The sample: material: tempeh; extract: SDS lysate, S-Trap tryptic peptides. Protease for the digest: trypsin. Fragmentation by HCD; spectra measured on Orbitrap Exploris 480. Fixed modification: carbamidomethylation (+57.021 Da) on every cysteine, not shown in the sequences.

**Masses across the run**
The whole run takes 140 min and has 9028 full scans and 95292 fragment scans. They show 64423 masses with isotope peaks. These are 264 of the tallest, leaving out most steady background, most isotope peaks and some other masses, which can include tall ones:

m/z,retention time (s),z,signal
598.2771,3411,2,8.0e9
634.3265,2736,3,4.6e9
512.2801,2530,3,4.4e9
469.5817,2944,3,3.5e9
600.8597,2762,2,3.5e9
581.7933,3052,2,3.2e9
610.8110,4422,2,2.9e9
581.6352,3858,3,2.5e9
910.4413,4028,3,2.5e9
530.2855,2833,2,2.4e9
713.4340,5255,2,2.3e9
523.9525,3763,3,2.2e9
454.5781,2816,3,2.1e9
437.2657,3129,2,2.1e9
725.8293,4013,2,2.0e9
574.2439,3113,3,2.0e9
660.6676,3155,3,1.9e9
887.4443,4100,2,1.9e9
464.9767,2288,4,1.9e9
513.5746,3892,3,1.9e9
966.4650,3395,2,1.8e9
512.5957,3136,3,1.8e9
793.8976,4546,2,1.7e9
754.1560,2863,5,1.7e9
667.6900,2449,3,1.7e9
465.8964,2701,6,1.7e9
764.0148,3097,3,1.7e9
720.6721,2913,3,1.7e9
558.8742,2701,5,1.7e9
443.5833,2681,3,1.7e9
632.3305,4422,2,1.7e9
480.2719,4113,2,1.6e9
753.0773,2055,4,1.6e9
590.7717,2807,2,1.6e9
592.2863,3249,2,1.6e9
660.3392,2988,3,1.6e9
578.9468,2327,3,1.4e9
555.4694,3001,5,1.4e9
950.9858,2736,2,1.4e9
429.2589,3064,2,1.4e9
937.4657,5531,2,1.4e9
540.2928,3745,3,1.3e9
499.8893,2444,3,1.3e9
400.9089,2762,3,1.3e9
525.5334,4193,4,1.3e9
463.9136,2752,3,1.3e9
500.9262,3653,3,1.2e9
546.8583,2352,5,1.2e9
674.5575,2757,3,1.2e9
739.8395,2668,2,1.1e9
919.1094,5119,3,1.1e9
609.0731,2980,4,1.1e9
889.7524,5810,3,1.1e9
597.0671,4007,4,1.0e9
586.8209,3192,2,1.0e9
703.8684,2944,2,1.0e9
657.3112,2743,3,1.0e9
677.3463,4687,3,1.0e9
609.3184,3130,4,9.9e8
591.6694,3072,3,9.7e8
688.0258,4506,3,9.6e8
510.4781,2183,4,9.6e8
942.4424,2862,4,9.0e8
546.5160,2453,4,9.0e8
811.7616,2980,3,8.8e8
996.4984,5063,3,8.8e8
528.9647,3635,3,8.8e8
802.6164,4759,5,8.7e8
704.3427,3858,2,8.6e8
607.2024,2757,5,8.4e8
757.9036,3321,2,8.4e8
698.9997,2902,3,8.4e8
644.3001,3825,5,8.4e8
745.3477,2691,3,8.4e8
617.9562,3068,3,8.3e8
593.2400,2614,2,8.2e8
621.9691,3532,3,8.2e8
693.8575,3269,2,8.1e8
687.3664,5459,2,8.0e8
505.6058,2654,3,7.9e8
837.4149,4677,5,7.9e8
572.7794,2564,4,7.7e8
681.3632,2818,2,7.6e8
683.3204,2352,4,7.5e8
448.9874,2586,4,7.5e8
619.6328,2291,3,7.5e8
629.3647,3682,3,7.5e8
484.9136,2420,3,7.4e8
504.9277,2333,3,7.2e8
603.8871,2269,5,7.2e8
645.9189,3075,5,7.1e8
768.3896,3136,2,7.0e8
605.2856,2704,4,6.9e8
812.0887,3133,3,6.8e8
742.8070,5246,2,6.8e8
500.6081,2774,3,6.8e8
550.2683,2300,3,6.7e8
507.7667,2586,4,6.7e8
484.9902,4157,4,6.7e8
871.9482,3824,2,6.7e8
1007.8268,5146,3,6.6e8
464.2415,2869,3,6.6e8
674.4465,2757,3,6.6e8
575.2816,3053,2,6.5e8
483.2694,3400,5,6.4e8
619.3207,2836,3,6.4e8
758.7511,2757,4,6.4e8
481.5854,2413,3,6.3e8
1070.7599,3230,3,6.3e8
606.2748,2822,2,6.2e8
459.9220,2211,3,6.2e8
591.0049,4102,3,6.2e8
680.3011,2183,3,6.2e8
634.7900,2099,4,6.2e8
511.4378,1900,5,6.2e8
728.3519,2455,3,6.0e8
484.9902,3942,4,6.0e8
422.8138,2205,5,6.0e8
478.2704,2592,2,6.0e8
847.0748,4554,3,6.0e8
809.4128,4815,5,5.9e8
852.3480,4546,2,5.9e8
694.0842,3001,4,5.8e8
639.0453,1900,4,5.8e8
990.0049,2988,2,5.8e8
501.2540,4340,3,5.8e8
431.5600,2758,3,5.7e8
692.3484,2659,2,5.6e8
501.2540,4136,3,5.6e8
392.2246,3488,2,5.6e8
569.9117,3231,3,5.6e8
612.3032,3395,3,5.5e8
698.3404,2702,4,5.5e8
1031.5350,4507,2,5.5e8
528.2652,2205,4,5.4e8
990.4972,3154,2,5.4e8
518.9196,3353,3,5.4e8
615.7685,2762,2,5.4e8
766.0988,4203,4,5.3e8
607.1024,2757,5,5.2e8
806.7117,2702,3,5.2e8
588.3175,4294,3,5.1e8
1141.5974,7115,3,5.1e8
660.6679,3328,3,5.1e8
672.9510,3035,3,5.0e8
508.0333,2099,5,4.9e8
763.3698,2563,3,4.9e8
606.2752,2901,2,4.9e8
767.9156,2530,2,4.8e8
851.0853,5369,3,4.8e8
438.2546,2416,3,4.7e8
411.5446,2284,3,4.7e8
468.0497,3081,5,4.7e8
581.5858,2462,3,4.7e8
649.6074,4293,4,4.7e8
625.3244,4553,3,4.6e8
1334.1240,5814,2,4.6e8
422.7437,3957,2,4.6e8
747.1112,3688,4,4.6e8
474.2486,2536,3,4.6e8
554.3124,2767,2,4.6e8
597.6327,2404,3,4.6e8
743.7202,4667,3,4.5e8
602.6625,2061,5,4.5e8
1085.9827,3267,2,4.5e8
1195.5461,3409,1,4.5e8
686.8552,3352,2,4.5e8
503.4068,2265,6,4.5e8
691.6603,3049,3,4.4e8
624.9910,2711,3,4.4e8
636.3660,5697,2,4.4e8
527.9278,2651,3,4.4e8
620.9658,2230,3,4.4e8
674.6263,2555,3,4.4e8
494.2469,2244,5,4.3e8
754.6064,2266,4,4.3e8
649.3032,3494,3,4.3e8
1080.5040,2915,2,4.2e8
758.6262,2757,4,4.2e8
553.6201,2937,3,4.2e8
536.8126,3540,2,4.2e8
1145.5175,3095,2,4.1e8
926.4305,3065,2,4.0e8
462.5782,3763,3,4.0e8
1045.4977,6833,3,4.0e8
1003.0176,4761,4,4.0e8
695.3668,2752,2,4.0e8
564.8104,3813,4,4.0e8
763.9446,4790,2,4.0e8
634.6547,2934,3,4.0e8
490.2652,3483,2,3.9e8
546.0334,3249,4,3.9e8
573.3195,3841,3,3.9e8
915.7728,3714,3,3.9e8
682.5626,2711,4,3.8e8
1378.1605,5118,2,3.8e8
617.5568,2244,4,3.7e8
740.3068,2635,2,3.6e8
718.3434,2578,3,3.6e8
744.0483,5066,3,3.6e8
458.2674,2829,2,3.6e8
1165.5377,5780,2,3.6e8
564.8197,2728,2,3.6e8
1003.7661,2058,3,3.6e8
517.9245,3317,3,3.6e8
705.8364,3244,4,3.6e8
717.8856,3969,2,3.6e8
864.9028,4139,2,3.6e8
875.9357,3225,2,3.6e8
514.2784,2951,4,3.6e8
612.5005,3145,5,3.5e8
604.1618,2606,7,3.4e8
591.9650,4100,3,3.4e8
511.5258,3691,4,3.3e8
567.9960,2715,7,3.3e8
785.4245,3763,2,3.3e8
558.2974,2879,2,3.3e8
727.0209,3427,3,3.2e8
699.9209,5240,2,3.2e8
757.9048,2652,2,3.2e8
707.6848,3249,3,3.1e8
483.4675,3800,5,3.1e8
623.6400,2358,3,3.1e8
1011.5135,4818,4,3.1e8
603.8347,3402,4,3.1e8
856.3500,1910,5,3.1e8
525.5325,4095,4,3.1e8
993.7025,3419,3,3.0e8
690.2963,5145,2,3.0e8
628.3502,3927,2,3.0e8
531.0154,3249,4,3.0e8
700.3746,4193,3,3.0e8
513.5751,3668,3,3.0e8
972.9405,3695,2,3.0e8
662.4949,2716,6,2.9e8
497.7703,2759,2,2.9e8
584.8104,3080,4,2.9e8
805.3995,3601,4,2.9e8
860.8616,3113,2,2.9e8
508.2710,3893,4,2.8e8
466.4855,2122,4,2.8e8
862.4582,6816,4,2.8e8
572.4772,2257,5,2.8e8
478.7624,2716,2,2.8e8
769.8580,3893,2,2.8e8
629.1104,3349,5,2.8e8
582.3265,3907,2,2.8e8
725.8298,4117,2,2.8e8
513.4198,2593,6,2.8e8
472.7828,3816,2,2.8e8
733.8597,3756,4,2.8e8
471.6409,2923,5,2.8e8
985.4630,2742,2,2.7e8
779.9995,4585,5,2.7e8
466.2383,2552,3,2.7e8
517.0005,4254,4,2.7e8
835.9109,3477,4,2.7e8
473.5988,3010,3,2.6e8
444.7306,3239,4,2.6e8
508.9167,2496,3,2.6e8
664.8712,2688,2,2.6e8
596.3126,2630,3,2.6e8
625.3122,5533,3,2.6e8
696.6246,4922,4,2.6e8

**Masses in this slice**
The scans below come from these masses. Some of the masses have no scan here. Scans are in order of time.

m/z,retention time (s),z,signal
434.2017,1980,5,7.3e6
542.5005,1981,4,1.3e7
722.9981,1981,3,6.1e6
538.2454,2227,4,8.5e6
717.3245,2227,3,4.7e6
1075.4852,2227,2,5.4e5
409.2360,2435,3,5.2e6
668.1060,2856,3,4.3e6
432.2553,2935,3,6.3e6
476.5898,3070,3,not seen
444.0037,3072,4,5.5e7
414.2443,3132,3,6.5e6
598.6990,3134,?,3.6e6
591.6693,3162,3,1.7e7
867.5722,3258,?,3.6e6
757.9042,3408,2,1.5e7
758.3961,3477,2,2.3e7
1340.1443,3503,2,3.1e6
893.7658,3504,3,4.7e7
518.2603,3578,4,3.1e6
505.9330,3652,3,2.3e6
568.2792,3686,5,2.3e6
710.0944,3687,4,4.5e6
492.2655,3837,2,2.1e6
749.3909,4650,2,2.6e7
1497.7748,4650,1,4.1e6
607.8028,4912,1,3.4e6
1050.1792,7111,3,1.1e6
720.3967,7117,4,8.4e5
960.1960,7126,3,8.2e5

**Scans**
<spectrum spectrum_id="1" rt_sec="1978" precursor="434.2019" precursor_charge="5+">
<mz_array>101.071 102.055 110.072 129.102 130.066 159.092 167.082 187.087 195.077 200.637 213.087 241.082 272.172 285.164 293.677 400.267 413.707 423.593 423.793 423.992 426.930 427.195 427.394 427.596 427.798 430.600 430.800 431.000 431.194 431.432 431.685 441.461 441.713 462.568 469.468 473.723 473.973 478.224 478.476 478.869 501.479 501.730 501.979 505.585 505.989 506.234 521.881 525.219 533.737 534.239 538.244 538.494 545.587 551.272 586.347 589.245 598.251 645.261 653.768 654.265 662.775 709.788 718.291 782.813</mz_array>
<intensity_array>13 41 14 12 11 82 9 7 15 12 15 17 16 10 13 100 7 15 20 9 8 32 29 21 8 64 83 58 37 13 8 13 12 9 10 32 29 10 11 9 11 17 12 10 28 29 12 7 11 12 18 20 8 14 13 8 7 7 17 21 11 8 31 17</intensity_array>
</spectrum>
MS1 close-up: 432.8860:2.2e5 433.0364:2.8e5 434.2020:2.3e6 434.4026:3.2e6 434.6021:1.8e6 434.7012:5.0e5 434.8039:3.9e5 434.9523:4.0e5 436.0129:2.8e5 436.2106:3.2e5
Fragment ions: 400.267 (y3), 200.637 (y3++), 586.347 (y4), 293.677 (y4++), 551.272 (y8++), 462.568 (y10+++), 505.585 (y11+++), 533.737 (b8++), 598.251 (b9++), 662.775 (b10++), 129.102 (y1-H2O), 285.164 (y4-NH3++), 241.082 (b2-NH3), 525.219 (b8-NH3++), 589.245 (b9-H2O++), 653.768 (b10-H2O++), 654.265 (b10-NH3++), 718.291 (b11-NH3++), 782.813 (b12-NH3++), 101.071 (a1), 430.600 (p-H2O^5), 430.800 (p-NH3^5), 102.055 (E immonium), 110.072 (H immonium), 159.092 (W immonium), 431.000 (p-NH3^5 isotope), 534.239 (b8++ isotope)
Top hit: QEEEHEQREEQEWPRK (0.90)

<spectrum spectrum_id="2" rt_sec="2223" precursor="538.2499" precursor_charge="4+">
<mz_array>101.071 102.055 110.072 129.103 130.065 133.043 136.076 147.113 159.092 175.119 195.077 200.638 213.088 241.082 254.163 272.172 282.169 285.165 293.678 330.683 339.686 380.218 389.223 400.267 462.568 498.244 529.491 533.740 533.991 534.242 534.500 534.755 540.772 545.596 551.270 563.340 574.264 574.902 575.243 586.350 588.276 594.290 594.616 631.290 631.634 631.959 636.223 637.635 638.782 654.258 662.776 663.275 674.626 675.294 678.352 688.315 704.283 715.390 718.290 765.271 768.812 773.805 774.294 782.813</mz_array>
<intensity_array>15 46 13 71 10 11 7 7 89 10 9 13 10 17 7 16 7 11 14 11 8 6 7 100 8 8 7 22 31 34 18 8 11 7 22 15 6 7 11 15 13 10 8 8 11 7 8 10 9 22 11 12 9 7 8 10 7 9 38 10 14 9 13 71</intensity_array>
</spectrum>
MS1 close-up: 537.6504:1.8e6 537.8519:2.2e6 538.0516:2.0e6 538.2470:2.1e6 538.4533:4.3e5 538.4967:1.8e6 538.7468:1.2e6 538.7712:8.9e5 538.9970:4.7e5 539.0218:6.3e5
Against scan 1, this peptide measures about 17.00 Da lighter. Shared peaks include scan 1's y3, y3++, y4, y4++, y8++ and y10+++. Shifted by that mass, divided by the ion's charge: scan 1's b10++ to 654.258.
Fragment ions: 147.113 (y1), 400.267 (y3), 200.638 (y3++), 586.350 (y4), 293.678 (y4++), 715.390 (y5), 551.270 (y8++), 462.568 (y10+++), 594.290 (y13+++), 241.082 (b2), 636.223 (b5), 765.271 (b6), 654.258 (b10++), 718.290 (b11++), 782.813 (b12++), 129.103 (y1-H2O), 285.165 (y4-NH3++), 773.805 (b12-H2O++), 774.294 (b12-NH3++), 213.088 (a2), 533.740 (p-H2O++++), 533.991 (p-NH3++++), 254.163 (int(PR)), 101.071 (Q immonium), 102.055 (E immonium), 110.072 (H immonium), 159.092 (W immonium), 534.242 (p-NH3++++ isotope)
Top hit: [-17.0265]-QEEEHEQREEQEWPRK (0.90)

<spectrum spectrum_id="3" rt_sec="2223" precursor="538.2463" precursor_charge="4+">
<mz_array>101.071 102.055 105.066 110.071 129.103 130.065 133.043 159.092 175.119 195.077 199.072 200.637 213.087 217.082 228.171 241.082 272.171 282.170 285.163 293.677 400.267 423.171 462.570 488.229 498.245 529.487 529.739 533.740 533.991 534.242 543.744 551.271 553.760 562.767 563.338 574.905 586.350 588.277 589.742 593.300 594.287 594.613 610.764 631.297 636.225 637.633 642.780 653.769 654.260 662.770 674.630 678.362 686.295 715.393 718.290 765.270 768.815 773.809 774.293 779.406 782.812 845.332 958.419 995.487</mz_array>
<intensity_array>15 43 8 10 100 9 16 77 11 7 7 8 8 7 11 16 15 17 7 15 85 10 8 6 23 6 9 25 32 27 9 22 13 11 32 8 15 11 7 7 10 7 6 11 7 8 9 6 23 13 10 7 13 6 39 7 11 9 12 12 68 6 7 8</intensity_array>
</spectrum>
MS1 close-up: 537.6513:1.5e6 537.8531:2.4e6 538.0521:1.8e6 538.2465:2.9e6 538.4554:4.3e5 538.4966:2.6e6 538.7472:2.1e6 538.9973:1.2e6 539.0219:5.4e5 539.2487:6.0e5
The same precursor as scan 2 and at about the same time. Recurring here: that scan's y3, y3++, y4, y4++, y5, y8++, y10+++ and y13+++.
Fragment ions: 400.267 (y3), 200.637 (y3++), 586.350 (y4), 293.677 (y4++), 715.393 (y5), 551.271 (y8++), 462.570 (y10+++), 594.287 (y13+++), 241.082 (b2), 636.225 (b5), 765.270 (b6), 589.742 (b9++), 654.260 (b10++), 718.290 (b11++), 782.812 (b12++), 129.103 (y1-H2O), 285.163 (y4-NH3++), 773.809 (b12-H2O++), 774.293 (b12-NH3++), 213.087 (a2), 533.740 (p-H2O++++), 533.991 (p-NH3++++), 101.071 (Q immonium), 102.055 (E immonium), 110.071 (H immonium), 159.092 (W immonium), 534.242 (p-NH3++++ isotope)
Top hit: [-17.0265]-QEEEHEQREEQEWPRK (0.99)

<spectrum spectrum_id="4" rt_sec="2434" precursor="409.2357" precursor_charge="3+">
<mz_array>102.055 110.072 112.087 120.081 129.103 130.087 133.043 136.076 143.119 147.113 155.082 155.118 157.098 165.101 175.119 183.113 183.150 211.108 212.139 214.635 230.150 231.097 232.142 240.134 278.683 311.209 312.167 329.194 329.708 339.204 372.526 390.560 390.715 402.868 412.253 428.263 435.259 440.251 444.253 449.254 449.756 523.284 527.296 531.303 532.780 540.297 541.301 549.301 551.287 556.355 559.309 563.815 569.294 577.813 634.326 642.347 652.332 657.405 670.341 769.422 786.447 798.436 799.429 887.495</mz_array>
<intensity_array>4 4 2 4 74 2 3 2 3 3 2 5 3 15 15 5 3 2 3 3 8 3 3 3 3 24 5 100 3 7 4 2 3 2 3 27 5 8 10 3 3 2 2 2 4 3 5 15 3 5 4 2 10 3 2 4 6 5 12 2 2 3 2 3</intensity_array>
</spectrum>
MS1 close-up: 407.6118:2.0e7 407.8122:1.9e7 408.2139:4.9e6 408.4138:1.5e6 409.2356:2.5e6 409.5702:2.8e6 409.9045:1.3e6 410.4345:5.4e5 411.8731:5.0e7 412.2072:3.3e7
Fragment ions: 175.119 (y1), 232.142 (y2), 329.194 (y3), 165.101 (y3++), 428.263 (y4), 214.635 (y4++), 556.355 (y5), 278.683 (y5++), 657.405 (y6), 786.447 (y7), 887.495 (y8), 444.253 (y8++), 157.098 (b2), 240.134 (b3), 339.204 (b4), 440.251 (b5), 569.294 (b6), 670.341 (b7), 798.436 (b8), 449.254 (b9++), 312.167 (y3-NH3), 769.422 (y7-NH3), 551.287 (b6-H2O), 652.332 (b7-H2O), 390.715 (b8-H2O++), 129.103 (a2), 212.139 (a3), 311.209 (a4), 412.253 (a5), 541.301 (a6), 642.347 (a7), 155.082 (int(PG)), 155.118 (int(VT[-18.0106]-CO)), 183.113 (int(VT[-18.0106])), 230.150 (int(TK)), 231.097 (int(TE)), 102.055 (E immonium), 112.087 (R-NH3 immonium), 449.756 (b9++ isotope)
Top hit: GVT[-18.0106]VTETKVPGR (0.85)

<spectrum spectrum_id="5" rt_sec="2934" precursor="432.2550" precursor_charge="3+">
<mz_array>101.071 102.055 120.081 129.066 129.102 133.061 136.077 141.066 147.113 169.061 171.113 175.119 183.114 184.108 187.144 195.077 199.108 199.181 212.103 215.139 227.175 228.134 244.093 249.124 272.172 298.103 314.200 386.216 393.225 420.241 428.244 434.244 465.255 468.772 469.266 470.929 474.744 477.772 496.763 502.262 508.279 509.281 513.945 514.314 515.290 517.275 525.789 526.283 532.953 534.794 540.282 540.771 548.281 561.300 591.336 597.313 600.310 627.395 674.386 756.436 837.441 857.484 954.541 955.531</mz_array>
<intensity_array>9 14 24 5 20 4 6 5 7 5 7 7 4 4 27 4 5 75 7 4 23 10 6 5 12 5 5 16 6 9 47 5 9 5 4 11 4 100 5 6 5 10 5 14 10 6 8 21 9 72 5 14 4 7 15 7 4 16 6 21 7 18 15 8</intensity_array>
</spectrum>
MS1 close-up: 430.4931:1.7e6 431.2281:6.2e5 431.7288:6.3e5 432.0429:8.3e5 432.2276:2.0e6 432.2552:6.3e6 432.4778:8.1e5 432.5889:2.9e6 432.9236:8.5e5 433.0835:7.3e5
Fragment ions: 175.119 (y1), 272.172 (y2), 386.216 (y3), 514.314 (y4), 627.395 (y5), 314.200 (y5++), 756.436 (y6), 857.484 (y7), 954.541 (y8), 477.772 (y8++), 534.794 (y9++), 591.336 (y10++), 227.175 (b2), 420.241 (y7-H2O++), 525.789 (y9-H2O++), 526.283 (y9-NH3++), 199.181 (a2), 171.113 (int(PT-CO)), 184.108 (int(NP-CO)), 199.108 (int(PT)), 212.103 (int(NP)), 228.134 (int(LN)), 102.055 (E immonium)
Top hit: LLNPTELKNPR (0.99)

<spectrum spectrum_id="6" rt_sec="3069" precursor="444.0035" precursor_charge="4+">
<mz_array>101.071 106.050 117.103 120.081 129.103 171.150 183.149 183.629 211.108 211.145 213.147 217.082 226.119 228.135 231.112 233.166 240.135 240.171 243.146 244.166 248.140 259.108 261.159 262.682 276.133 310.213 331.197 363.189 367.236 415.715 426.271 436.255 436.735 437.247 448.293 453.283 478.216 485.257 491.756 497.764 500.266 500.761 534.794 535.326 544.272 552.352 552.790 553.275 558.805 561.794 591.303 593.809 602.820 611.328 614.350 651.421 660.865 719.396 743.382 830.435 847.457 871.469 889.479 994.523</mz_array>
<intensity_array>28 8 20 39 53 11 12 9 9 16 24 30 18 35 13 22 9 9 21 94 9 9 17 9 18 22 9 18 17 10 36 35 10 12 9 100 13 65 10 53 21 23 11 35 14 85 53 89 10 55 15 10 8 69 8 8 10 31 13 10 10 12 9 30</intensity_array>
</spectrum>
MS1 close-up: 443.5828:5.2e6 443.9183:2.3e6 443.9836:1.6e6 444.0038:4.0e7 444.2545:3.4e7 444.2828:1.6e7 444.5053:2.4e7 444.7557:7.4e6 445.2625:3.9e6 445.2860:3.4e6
Fragment ions: 561.794 (y9++), 611.328 (y10++), 660.865 (y11++), 453.283 (b4), 552.352 (b5), 651.421 (b6), 552.790 (y9-H2O++), 602.820 (y10-NH3++), 211.145 (b2-NH3), 436.255 (b4-NH3), 535.326 (b5-NH3), 101.071 (Q immonium), 120.081 (F immonium)
Top hit: KVQPVVDFTVKLDER (0.60)

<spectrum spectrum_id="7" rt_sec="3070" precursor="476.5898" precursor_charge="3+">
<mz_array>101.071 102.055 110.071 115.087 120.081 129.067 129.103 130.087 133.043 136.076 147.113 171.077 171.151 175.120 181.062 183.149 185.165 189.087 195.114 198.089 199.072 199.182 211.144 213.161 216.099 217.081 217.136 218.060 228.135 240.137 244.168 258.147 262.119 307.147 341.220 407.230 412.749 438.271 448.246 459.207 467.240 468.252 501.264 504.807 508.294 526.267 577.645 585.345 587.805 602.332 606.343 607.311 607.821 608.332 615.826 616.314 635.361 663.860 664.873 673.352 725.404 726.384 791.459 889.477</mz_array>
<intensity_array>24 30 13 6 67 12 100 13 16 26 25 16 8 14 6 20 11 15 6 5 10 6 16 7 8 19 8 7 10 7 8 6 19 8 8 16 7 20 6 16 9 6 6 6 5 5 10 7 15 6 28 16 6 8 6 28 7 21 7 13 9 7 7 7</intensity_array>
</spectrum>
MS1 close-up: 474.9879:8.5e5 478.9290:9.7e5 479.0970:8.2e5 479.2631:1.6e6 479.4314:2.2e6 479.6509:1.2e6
Fragment ions: 147.113 (y1), 244.168 (y2), 341.220 (y3), 438.271 (y4), 585.345 (y5), 606.343 (y11++), 663.860 (y12++), 217.081 (b2), 129.103 (y1-H2O), 130.087 (y1-NH3), 504.807 (y9-NH3++), 199.072 (b2-H2O), 189.087 (a2), 101.071 (Q immonium), 102.055 (E immonium), 120.081 (F immonium)
Top hit: TDGEQALKFPPPK (0.99)

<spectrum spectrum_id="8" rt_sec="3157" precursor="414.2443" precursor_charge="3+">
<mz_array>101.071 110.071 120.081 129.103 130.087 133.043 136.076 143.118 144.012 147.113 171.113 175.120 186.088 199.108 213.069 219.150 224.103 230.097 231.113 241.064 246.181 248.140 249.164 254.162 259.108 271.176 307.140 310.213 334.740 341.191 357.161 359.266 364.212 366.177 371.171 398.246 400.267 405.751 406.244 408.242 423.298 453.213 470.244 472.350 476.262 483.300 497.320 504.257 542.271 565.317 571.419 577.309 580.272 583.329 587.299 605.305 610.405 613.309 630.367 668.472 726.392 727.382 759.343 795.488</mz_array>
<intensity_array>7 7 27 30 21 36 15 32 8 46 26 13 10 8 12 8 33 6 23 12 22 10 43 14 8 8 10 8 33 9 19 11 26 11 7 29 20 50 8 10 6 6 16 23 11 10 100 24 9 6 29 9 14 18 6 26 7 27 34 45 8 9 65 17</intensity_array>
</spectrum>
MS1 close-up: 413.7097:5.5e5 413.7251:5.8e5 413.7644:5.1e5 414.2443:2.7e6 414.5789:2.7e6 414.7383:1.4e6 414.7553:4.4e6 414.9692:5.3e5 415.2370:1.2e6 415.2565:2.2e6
Fragment ions: 175.120 (y1), 400.267 (y3), 497.320 (y4), 249.164 (y4++), 610.405 (y5), 795.488 (y8), 398.246 (y8++), 483.300 (y10++), 259.108 (b2-NH3), 542.271 (b6-H2O), 613.309 (b7-H2O), 726.392 (b8-H2O), 727.382 (b8-NH3), 101.071 (a1), 248.140 (a2), 408.242 (p-H2O+++), 186.088 (int(GGA)), 120.081 (F immonium)
Top hit: QFGIGGALPPKR (0.99)

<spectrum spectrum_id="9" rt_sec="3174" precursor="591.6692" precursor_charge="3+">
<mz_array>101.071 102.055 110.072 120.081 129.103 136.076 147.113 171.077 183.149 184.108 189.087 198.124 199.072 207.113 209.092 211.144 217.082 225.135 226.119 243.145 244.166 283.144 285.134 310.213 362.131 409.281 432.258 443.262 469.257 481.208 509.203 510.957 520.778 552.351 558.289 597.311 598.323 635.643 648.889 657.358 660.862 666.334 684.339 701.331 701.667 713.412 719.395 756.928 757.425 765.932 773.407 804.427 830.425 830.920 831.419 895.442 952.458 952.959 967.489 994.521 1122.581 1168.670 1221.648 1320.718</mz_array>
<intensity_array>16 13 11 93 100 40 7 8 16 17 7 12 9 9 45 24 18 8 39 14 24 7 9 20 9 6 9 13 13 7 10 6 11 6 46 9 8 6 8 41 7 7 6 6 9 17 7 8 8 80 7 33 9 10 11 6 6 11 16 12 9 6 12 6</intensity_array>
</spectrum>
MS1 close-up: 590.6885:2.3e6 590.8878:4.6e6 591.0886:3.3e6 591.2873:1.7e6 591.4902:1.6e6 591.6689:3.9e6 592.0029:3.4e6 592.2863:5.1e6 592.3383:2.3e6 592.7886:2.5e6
Fragment ions: 1122.581 (y9), 1221.648 (y10), 1320.718 (y11), 660.862 (y11++), 552.351 (b5), 211.144 (b2-NH3), 101.071 (Q immonium), 102.055 (E immonium), 120.081 (F immonium)
Top hit: KVQPVVDFTVKLDER (0.90)
Looks chimeric with: ESYFVDAQPK [z=2] - 147.113 (y1), 217.082 (b2), 244.166 (y2), 443.262 (y4), 558.289 (y5), 657.358 (y6), 804.427 (y7), 967.489 (y8)

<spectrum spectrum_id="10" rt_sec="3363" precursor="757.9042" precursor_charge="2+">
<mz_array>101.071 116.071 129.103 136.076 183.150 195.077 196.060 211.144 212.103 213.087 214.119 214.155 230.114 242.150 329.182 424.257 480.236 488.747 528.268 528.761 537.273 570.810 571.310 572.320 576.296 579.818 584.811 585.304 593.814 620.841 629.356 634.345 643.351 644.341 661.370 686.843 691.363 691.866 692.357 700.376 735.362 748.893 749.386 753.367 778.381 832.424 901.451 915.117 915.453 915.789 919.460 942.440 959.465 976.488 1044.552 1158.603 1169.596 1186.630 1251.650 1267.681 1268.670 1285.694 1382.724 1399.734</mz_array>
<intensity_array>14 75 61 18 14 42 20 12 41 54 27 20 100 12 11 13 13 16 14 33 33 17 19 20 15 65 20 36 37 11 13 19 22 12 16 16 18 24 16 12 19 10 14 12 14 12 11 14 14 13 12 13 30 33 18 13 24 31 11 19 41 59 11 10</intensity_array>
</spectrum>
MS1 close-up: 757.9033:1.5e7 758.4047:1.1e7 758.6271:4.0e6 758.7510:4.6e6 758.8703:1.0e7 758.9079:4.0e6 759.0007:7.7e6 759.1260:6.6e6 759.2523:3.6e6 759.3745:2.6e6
Fragment ions: 116.071 (y1), 230.114 (y2), 329.182 (y3), 242.150 (b2), 661.370 (b5), 832.424 (b7), 919.460 (b8), 976.488 (b9), 488.747 (b9++), 537.273 (b10++), 1186.630 (b11), 593.814 (b11++), 1285.694 (b12), 643.351 (b12++), 1399.734 (b13), 700.376 (b13++), 212.103 (y2-H2O), 213.087 (y2-NH3), 424.257 (y4-H2O), 644.341 (b5-NH3), 901.451 (b8-H2O), 959.465 (b9-NH3), 480.236 (b9-NH3++), 528.268 (b10-H2O++), 528.761 (b10-NH3++), 1169.596 (b11-NH3), 584.811 (b11-H2O++), 585.304 (b11-NH3++), 1267.681 (b12-H2O), 1268.670 (b12-NH3), 634.345 (b12-H2O++), 691.363 (b13-H2O++), 691.866 (b13-NH3++), 101.071 (a1), 214.155 (a2), 748.893 (p-H2O++), 749.386 (p-NH3++), 183.150 (int(PL-CO)), 211.144 (int(PL)), 214.119 (int(VN)), 136.076 (Y immonium)
Top hit: QLKYQGNSGPLVNP (0.99)

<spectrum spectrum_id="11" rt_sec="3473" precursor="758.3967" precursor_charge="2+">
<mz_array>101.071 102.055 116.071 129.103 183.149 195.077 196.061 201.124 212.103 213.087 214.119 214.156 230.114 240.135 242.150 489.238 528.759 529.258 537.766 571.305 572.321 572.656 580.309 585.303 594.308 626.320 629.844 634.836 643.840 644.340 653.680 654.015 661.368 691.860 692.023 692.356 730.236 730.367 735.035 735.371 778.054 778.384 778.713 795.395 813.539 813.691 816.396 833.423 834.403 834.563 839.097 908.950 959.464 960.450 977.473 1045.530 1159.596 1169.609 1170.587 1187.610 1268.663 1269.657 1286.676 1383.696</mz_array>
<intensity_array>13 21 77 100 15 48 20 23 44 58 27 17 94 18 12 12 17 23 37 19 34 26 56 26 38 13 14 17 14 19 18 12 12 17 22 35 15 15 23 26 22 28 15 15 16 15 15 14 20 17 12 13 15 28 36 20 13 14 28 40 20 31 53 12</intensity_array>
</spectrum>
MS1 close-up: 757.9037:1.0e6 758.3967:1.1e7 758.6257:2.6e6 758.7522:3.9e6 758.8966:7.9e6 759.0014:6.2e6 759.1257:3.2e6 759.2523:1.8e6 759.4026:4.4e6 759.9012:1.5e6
Against scan 10, this peptide measures about 0.99 Da heavier. Recurring here: scan 10's b2, b5, y1 and y2. Moved by the same mass, divided by the ion's charge: scan 10's b7 to 833.423, b9 to 977.473, b9++ to 489.238, b10++ to 537.766, b11 to 1187.610.
Fragment ions: 116.071 (y1), 230.114 (y2), 242.150 (b2), 661.368 (b5), 833.423 (b7), 977.473 (b9), 489.238 (b9++), 537.766 (b10++), 1187.610 (b11), 594.308 (b11++), 1286.676 (b12), 643.840 (b12++), 212.103 (y2-H2O), 213.087 (y2-NH3), 644.340 (b5-NH3), 816.396 (b7-NH3), 959.464 (b9-H2O), 960.450 (b9-NH3), 528.759 (b10-H2O++), 529.258 (b10-NH3++), 1169.609 (b11-H2O), 1170.587 (b11-NH3), 585.303 (b11-H2O++), 1268.663 (b12-H2O), 1269.657 (b12-NH3), 634.836 (b12-H2O++), 1383.696 (b13-NH3), 691.860 (b13-H2O++), 692.356 (b13-NH3++), 101.071 (a1), 214.156 (a2), 214.119 (int(VN))
Top hit: QLKYQGN[+0.9840]SGPLVNP (0.95)

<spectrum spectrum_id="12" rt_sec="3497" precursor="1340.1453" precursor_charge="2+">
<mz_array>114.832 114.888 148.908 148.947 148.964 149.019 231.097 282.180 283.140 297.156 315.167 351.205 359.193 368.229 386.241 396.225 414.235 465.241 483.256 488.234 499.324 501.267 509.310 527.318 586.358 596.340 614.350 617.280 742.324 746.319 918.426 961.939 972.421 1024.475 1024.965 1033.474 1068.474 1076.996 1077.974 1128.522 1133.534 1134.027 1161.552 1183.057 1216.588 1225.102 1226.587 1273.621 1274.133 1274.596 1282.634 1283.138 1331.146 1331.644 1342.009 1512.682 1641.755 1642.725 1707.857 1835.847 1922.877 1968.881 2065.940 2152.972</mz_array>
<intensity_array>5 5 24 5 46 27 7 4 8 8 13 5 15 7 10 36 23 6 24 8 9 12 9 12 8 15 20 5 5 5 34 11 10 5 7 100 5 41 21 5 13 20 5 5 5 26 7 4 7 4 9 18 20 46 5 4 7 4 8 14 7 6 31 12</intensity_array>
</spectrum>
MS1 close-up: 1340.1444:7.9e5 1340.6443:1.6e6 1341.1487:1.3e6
Fragment ions: 231.097 (y2), 359.193 (y3), 488.234 (y4), 617.280 (y5), 746.319 (y6), 972.421 (y8), 1128.522 (y9), 1512.682 (y12), 1641.755 (y13), 1968.881 (y16), 2065.940 (y17), 1033.474 (y17++), 2152.972 (y18), 1076.996 (y18++), 1133.534 (y19++), 1183.057 (y20++), 1226.587 (y21++), 1283.138 (y22++), 315.167 (b4), 414.235 (b5), 527.318 (b6), 614.350 (b7), 1707.857 (b16), 1225.102 (b22++), 1273.621 (b23++), 1024.475 (y17-H2O++), 1024.965 (y17-NH3++), 1068.474 (y18-NH3++), 1274.133 (y22-H2O++), 1274.596 (y22-NH3++), 297.156 (b4-H2O), 396.225 (b5-H2O), 509.310 (b6-H2O), 596.340 (b7-H2O), 1216.588 (b22-NH3++), 386.241 (a5), 499.324 (a6), 586.358 (a7), 1331.146 (p-H2O++), 1331.644 (p-NH3++), 742.324 (int(PEEEEK)), 1134.027 (y19++ isotope)
Top hit: GGLSVISPPTEEQQQRPEEEEKPD (0.99)

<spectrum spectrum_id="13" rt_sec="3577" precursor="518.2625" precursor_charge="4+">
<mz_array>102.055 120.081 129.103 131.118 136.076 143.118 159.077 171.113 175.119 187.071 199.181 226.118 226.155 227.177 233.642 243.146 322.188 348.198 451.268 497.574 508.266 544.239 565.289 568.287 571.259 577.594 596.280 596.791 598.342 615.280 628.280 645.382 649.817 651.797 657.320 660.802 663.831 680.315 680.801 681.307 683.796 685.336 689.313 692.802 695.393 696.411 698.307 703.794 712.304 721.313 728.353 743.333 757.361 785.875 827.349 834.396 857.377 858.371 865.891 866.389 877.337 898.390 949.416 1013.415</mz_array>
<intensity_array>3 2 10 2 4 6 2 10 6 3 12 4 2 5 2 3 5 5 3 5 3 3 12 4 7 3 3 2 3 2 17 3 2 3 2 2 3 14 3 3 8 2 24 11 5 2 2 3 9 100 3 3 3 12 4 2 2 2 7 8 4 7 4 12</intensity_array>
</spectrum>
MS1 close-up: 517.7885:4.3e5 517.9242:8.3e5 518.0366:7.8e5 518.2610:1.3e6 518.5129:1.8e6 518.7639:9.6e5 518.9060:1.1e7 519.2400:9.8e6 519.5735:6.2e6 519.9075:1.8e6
Fragment ions: 175.119 (y1), 233.642 (y3++), 568.287 (y8++), 649.817 (y9++), 685.336 (y10++), 757.361 (y12++), 785.875 (y13++), 865.891 (y14++), 577.594 (y14+++), 227.177 (b2), 857.377 (y14-NH3++), 199.181 (a2), 136.076 (Y immonium), 866.389 (y14++ isotope)
Top hit: LIICGGSAYPRDWDYKR (0.99)
Looks chimeric with: IGENKDAM[+15.9949]DGWFR [z=3] - 171.113 (b2), 322.188 (y2), 508.266 (y3), 565.289 (y4), 657.320 (b6), 680.315 (y5), 728.353 (b7), 827.349 (y6), 898.390 (y7), 1013.415 (y8)

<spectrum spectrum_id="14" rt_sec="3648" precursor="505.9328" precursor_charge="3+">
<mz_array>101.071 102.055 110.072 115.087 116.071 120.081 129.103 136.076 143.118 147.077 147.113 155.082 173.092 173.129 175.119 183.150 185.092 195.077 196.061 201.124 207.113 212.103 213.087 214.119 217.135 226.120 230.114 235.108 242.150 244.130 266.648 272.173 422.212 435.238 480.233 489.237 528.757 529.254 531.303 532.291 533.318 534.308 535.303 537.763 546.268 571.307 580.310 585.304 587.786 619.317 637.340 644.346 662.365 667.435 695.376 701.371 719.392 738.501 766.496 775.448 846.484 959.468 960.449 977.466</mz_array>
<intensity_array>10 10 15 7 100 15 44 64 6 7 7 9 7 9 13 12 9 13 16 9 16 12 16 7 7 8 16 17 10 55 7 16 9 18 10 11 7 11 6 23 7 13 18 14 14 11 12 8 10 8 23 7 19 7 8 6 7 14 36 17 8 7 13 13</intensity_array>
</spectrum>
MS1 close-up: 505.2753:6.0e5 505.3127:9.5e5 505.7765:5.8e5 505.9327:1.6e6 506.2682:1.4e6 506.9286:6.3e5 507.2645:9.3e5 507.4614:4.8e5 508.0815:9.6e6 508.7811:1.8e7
Same neutral mass as scan 11, at another charge, but 3 min later. Shared peaks include that scan's b2, b9, b9++, b10++, y1 and y2.
Fragment ions: 116.071 (y1), 230.114 (y2), 242.150 (b2), 533.318 (b4), 977.466 (b9), 489.237 (b9++), 537.763 (b10++), 212.103 (y2-H2O), 213.087 (y2-NH3), 644.346 (b5-NH3), 701.371 (b6-NH3), 959.468 (b9-H2O), 960.449 (b9-NH3), 480.233 (b9-H2O++), 528.757 (b10-H2O++), 529.254 (b10-NH3++), 585.304 (b11-H2O++), 101.071 (a1), 136.076 (Y immonium)
Top hit: QLKYQGN[+0.9840]SGPLVNP (0.65); else QLKYQ[+0.9840]GNSGPLVNP (0.15)
The doubt is over which residue is modified.

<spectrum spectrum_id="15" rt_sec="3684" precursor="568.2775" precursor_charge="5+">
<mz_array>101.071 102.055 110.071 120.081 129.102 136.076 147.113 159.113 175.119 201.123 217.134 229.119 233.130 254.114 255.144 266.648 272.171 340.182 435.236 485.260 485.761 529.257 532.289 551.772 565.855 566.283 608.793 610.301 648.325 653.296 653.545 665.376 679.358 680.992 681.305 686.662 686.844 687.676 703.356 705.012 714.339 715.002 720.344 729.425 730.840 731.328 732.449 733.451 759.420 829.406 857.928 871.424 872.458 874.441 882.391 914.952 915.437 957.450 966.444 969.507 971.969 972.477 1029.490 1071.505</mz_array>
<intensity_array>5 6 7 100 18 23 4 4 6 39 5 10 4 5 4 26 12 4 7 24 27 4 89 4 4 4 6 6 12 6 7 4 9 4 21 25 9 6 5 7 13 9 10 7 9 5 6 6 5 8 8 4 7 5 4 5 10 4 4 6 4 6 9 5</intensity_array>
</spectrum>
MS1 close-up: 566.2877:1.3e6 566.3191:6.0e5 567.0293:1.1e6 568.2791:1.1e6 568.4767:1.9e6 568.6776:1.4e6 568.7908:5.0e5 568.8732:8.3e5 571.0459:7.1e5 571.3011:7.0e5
Fragment ions: 175.119 (y1), 272.171 (y2), 435.236 (y3), 532.289 (y4), 266.648 (y4++), 679.358 (y5), 340.182 (y5++), 229.119 (b2), 857.928 (b16++), 914.952 (b18++), 610.301 (b18+++), 971.969 (b19++), 648.325 (b19+++), 1029.490 (b20++), 686.662 (b20+++), 720.344 (b21+++), 255.144 (y2-NH3), 1071.505 (b21-NH3++), 201.123 (a2), 102.055 (E immonium), 110.071 (H immonium), 120.081 (F immonium), 136.076 (Y immonium), 972.477 (b19++ isotope)
Top hit: DLGDPDKGENHARPVLGGNDTFPYPR (0.90)

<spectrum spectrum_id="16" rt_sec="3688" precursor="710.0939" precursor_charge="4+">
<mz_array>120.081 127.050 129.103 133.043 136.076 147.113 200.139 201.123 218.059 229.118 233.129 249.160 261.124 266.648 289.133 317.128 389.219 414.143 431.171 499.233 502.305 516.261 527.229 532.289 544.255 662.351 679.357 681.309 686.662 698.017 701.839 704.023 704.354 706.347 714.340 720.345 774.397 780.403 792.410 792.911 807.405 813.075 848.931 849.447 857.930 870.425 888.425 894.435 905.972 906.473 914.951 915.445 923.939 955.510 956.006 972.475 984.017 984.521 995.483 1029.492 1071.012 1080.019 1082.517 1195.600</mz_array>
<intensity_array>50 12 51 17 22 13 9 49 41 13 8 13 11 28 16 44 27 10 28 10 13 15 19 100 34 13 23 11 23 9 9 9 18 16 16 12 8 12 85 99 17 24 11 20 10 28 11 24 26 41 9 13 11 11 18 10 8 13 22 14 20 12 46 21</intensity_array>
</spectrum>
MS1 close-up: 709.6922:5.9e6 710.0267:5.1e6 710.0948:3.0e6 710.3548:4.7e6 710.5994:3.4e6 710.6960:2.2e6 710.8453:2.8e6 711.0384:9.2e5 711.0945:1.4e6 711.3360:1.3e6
Same neutral mass as scan 15, in a different charge state and at about the same time. Shared peaks include that scan's b16++, b18++, b20++, b20+++, b21+++, y4, y4++ and y5.
Fragment ions: 532.289 (y4), 266.648 (y4++), 679.357 (y5), 780.403 (y6), 813.075 (y22+++), 870.425 (y24+++), 229.118 (b2), 857.930 (b16++), 914.951 (b18++), 1029.492 (b20++), 686.662 (b20+++), 1080.019 (b21++), 720.345 (b21+++), 888.425 (b25+++), 848.931 (b16-H2O++), 1071.012 (b21-H2O++), 201.123 (a2), 120.081 (F immonium), 136.076 (Y immonium), 915.445 (b18++ isotope)
Top hit: DLGDPDKGENHARPVLGGNDTFPYPR (0.90)

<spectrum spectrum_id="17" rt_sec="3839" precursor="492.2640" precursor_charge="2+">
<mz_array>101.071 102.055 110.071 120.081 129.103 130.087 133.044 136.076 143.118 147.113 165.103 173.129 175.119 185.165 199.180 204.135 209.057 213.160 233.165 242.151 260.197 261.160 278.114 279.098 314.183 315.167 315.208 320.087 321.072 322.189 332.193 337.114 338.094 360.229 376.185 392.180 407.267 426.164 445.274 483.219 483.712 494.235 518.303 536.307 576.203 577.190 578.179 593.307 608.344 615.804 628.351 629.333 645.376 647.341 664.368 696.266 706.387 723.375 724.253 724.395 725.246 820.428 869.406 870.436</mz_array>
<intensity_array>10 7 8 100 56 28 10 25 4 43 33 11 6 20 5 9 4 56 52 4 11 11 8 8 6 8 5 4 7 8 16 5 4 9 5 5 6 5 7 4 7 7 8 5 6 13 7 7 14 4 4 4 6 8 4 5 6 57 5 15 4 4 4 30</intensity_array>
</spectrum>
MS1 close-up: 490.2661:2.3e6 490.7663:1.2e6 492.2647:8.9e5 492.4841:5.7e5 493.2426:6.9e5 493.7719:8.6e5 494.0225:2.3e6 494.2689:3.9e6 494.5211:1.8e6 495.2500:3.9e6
Fragment ions: 147.113 (y1), 204.135 (y2), 332.193 (y3), 445.274 (y4), 608.344 (y5), 723.375 (y6), 870.436 (y7), 261.160 (b2), 376.185 (b3), 129.103 (y1-H2O), 130.087 (y1-NH3), 314.183 (y3-H2O), 315.167 (y3-NH3), 233.165 (a2), 242.151 (int(IQ)), 279.098 (int(DY)), 392.180 (int(DYI)), 426.164 (int(FDY)), 101.071 (Q immonium), 120.081 (F immonium), 136.076 (Y immonium)
Top hit: LFDYIQGK (0.98)

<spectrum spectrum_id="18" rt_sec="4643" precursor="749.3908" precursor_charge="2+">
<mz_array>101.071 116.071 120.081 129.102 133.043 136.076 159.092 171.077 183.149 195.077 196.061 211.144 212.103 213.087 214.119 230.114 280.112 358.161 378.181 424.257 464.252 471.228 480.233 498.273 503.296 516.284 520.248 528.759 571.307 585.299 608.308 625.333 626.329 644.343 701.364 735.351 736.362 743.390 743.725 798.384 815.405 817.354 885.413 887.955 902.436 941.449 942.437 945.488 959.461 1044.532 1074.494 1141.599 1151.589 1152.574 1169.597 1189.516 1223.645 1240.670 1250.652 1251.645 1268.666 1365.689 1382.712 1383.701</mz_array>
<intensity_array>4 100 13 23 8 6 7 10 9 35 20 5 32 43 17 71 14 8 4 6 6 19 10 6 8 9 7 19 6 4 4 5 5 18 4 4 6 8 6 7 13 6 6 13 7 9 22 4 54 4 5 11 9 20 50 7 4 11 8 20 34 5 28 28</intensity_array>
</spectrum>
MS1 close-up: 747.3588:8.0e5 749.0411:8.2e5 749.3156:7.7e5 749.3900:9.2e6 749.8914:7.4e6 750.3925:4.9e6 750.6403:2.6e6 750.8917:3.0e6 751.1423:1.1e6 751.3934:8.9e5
Relative to scan 10, the neutral mass is about 17.03 Da lighter. Recurring here: that scan's y1 and y2. Shifted by that mass, divided by the ion's charge: scan 10's b5 to 644.343, b7 to 815.405, b8 to 902.436, b9 to 959.461, b9++ to 480.233.
Fragment ions: 116.071 (y1), 230.114 (y2), 516.284 (b4), 644.343 (b5), 701.364 (b6), 815.405 (b7), 902.436 (b8), 959.461 (b9), 480.233 (b9++), 528.759 (b10++), 1169.597 (b11), 585.299 (b11++), 1268.666 (b12), 1382.712 (b13), 212.103 (y2-H2O), 213.087 (y2-NH3), 424.257 (y4-H2O), 498.273 (b4-H2O), 626.329 (b5-H2O), 798.384 (b7-NH3), 885.413 (b8-NH3), 941.449 (b9-H2O), 942.437 (b9-NH3), 471.228 (b9-H2O++), 520.248 (b10-NH3++), 1151.589 (b11-H2O), 1152.574 (b11-NH3), 1250.652 (b12-H2O), 1251.645 (b12-NH3), 1365.689 (b13-NH3), 1141.599 (a11), 1240.670 (a12), 183.149 (int(PL-CO)), 211.144 (int(PL)), 214.119 (int(VN)), 101.071 (Q immonium), 136.076 (Y immonium)
Top hit: [-17.0265]-QLKYQGNSGPLVNP (0.99)
Looks chimeric with: CFDGSLFEYCAK [z=2] - 378.181 (y3), 817.354 (y6), 1074.494 (y9), 1189.516 (y10)

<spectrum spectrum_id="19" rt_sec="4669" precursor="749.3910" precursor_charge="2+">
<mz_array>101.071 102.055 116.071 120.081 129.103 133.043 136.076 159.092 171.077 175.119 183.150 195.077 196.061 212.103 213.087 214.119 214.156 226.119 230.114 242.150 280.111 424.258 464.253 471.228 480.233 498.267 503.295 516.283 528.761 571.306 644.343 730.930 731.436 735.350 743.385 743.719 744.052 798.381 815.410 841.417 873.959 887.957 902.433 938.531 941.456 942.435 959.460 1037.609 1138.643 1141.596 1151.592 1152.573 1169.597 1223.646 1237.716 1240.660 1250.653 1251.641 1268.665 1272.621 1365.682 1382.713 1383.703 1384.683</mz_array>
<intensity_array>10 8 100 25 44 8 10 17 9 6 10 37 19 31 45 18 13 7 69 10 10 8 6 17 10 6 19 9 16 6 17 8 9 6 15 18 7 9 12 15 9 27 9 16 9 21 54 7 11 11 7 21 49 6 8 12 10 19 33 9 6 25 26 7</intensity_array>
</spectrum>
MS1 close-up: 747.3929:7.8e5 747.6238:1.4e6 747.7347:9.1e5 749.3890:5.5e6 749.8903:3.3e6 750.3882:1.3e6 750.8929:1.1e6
Same precursor as scan 18 and at about the same time. The peaks in common include that scan's b9, b9++, b10++, b11, b12, b13, y1 and y2.
Fragment ions: 116.071 (y1), 230.114 (y2), 516.283 (b4), 644.343 (b5), 815.410 (b7), 902.433 (b8), 959.460 (b9), 480.233 (b9++), 528.761 (b10++), 1169.597 (b11), 1268.665 (b12), 1382.713 (b13), 212.103 (y2-H2O), 213.087 (y2-NH3), 424.258 (y4-H2O), 798.381 (b7-NH3), 941.456 (b9-H2O), 942.435 (b9-NH3), 471.228 (b9-H2O++), 1151.592 (b11-H2O), 1152.573 (b11-NH3), 1250.653 (b12-H2O), 1251.641 (b12-NH3), 1365.682 (b13-NH3), 1141.596 (a11), 214.119 (int(VN)), 101.071 (Q immonium), 136.076 (Y immonium)
Top hit: [-17.0265]-QLKYQGNSGPLVNP (0.99)

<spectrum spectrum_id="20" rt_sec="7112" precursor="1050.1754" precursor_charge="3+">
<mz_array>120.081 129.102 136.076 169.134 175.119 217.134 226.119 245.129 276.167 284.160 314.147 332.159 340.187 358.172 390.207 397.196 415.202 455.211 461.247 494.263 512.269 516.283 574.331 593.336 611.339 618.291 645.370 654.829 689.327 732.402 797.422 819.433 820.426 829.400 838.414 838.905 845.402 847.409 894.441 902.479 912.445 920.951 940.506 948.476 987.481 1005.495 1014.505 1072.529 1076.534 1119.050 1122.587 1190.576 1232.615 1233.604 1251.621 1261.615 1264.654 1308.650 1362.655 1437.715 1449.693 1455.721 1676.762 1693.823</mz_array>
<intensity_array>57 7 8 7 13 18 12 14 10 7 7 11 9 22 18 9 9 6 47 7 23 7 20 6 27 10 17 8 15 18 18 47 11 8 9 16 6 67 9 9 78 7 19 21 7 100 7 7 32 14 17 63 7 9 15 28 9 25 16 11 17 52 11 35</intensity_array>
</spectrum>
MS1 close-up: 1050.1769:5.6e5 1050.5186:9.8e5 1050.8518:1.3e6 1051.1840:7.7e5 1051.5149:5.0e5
Fragment ions: 175.119 (y1), 276.167 (y2), 390.207 (y3), 461.247 (y4), 574.331 (y5), 645.370 (y6), 732.402 (y7), 819.433 (y8), 948.476 (y9), 1005.495 (y10), 1076.534 (y11), 1190.576 (y12), 1261.615 (y13), 1362.655 (y14), 1449.693 (y15), 1693.823 (y17), 847.409 (y17++), 920.951 (y18++), 1119.050 (y22++), 284.160 (b3), 512.269 (b5), 611.339 (b6), 797.422 (b7), 912.445 (b8), 1122.587 (b10), 1251.621 (b11), 1308.650 (b12), 1455.721 (b13), 987.481 (y10-H2O), 838.414 (y17-H2O++), 838.905 (y17-NH3++), 494.263 (b5-H2O), 593.336 (b6-H2O), 894.441 (b8-H2O), 1233.604 (b11-H2O), 1437.715 (b13-H2O), 169.134 (a2), 217.134 (int(FP-CO)), 245.129 (int(FP)), 314.147 (int(ANAG)), 332.159 (int(PFS)), 340.187 (int(PLE)), 358.172 (int(TANA)), 455.211 (int(DPLE)), 618.291 (int(PFSTAN)), 120.081 (F immonium)
Top hit: PVSLDVWDPLEGFPFSTANAGESSAIANTR (0.99)

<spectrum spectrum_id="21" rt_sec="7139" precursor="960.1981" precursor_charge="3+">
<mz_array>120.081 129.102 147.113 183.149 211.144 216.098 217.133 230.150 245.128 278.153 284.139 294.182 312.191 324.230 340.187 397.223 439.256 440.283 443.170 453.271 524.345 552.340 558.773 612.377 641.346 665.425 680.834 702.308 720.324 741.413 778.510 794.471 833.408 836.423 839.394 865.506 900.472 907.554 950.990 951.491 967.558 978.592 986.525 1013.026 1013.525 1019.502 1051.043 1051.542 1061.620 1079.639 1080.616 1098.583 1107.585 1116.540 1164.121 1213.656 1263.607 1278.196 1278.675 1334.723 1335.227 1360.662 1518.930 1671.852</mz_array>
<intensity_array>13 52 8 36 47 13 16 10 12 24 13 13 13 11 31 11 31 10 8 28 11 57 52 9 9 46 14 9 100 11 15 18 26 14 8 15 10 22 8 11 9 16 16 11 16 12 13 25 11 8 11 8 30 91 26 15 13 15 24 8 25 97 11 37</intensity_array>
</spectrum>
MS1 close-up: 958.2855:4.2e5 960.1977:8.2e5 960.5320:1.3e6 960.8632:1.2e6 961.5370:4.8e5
Fragment ions: 147.113 (y1), 278.153 (y2), 720.324 (y6), 833.408 (y7), 1019.502 (y8), 1116.540 (y9), 558.773 (y9++), 1263.607 (y10), 1360.662 (y11), 680.834 (y11++), 1671.852 (y14), 836.423 (y14++), 900.472 (y15++), 950.990 (y16++), 986.525 (y17++), 1051.043 (y18++), 1107.585 (y19++), 1164.121 (y20++), 1213.656 (y21++), 1278.196 (y22++), 1334.723 (y23++), 211.144 (b2), 324.230 (b3), 453.271 (b4), 552.340 (b5), 665.425 (b6), 778.510 (b7), 907.554 (b8), 978.592 (b9), 1079.639 (b10), 1518.930 (b14), 129.102 (y1-H2O), 702.308 (y6-H2O), 1098.583 (y19-H2O++), 1061.620 (b10-H2O), 183.149 (a2), 524.345 (a5), 217.133 (int(PF-CO)), 230.150 (int(TK)), 245.128 (int(PF)), 284.139 (int(PW)), 294.182 (int(PTL-H2O)), 312.191 (int(PTL)), 340.187 (int(PIE)), 397.223 (int(PWL)), 439.256 (int(PIEV)), 641.346 (int(PFPWL)), 120.081 (F immonium), 951.491 (y16++ isotope), 1051.542 (y18++ isotope), 1335.227 (y23++ isotope)
Top hit: IPIEVLLEATKPTLPFPWLPETDMK (0.98)

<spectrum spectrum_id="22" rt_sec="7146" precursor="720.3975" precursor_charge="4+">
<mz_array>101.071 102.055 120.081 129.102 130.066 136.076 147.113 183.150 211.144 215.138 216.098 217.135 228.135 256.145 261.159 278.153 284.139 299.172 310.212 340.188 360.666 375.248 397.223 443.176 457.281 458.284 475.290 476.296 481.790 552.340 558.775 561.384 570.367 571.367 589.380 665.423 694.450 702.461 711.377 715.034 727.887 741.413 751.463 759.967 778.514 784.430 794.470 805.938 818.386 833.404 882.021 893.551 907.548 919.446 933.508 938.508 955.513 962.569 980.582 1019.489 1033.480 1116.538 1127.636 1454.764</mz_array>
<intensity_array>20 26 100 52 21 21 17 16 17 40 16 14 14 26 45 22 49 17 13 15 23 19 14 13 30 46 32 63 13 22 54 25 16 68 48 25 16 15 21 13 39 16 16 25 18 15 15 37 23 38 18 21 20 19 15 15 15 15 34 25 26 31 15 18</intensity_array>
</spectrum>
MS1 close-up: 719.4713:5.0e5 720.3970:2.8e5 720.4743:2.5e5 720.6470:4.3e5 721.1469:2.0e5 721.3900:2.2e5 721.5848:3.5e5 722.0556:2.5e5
Same neutral mass as scan 21, in a different charge state and at about the same time. Shared peaks include that scan's b7, b8, y1, y2, y7, y8, y9 and y9++.
Fragment ions: 147.113 (y1), 278.153 (y2), 360.666 (y6++), 833.404 (y7), 1019.489 (y8), 1116.538 (y9), 558.775 (y9++), 211.144 (b2), 552.340 (b5), 665.423 (b6), 778.514 (b7), 907.548 (b8), 759.967 (b14++), 882.021 (b16++), 129.102 (y1-H2O), 183.150 (a2), 340.188 (int(PIE)), 397.223 (int(PWL)), 443.176 (int(PETD)), 102.055 (E immonium), 120.081 (F immonium)
Top hit: IPIEVLLEATKPTLPFPWLPETDMK (0.99)

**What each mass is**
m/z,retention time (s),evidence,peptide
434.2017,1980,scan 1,QEEEHEQREEQEWPRK
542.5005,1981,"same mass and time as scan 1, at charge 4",QEEEHEQREEQEWPRK
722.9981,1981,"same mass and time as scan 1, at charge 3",QEEEHEQREEQEWPRK
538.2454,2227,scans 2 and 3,[-17.0265]-QEEEHEQREEQEWPRK
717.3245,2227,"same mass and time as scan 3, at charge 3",[-17.0265]-QEEEHEQREEQEWPRK
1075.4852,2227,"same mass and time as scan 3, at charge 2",[-17.0265]-QEEEHEQREEQEWPRK
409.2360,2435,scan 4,GVT[-18.0106]VTETKVPGR
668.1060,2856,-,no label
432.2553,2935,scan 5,LLNPTELKNPR
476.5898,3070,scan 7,TDGEQALKFPPPK
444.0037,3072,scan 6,KVQPVVDFTVKLDER (uncertain)
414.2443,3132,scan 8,QFGIGGALPPKR
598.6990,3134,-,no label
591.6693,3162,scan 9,KVQPVVDFTVKLDER
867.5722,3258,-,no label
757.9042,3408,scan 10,QLKYQGNSGPLVNP
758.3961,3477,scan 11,QLKYQGN[+0.9840]SGPLVNP
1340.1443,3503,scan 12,GGLSVISPPTEEQQQRPEEEEKPD
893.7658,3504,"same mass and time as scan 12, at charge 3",GGLSVISPPTEEQQQRPEEEEKPD
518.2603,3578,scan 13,LIICGGSAYPRDWDYKR
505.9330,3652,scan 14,QLKYQGN[+0.9840]SGPLVNP (uncertain)
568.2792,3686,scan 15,DLGDPDKGENHARPVLGGNDTFPYPR
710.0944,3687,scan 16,DLGDPDKGENHARPVLGGNDTFPYPR
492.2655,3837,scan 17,LFDYIQGK
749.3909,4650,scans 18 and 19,[-17.0265]-QLKYQGNSGPLVNP
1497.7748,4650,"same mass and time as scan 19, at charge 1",[-17.0265]-QLKYQGNSGPLVNP
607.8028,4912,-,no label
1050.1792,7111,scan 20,PVSLDVWDPLEGFPFSTANAGESSAIANTR
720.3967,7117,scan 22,IPIEVLLEATKPTLPFPWLPETDMK
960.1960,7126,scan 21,IPIEVLLEATKPTLPFPWLPETDMK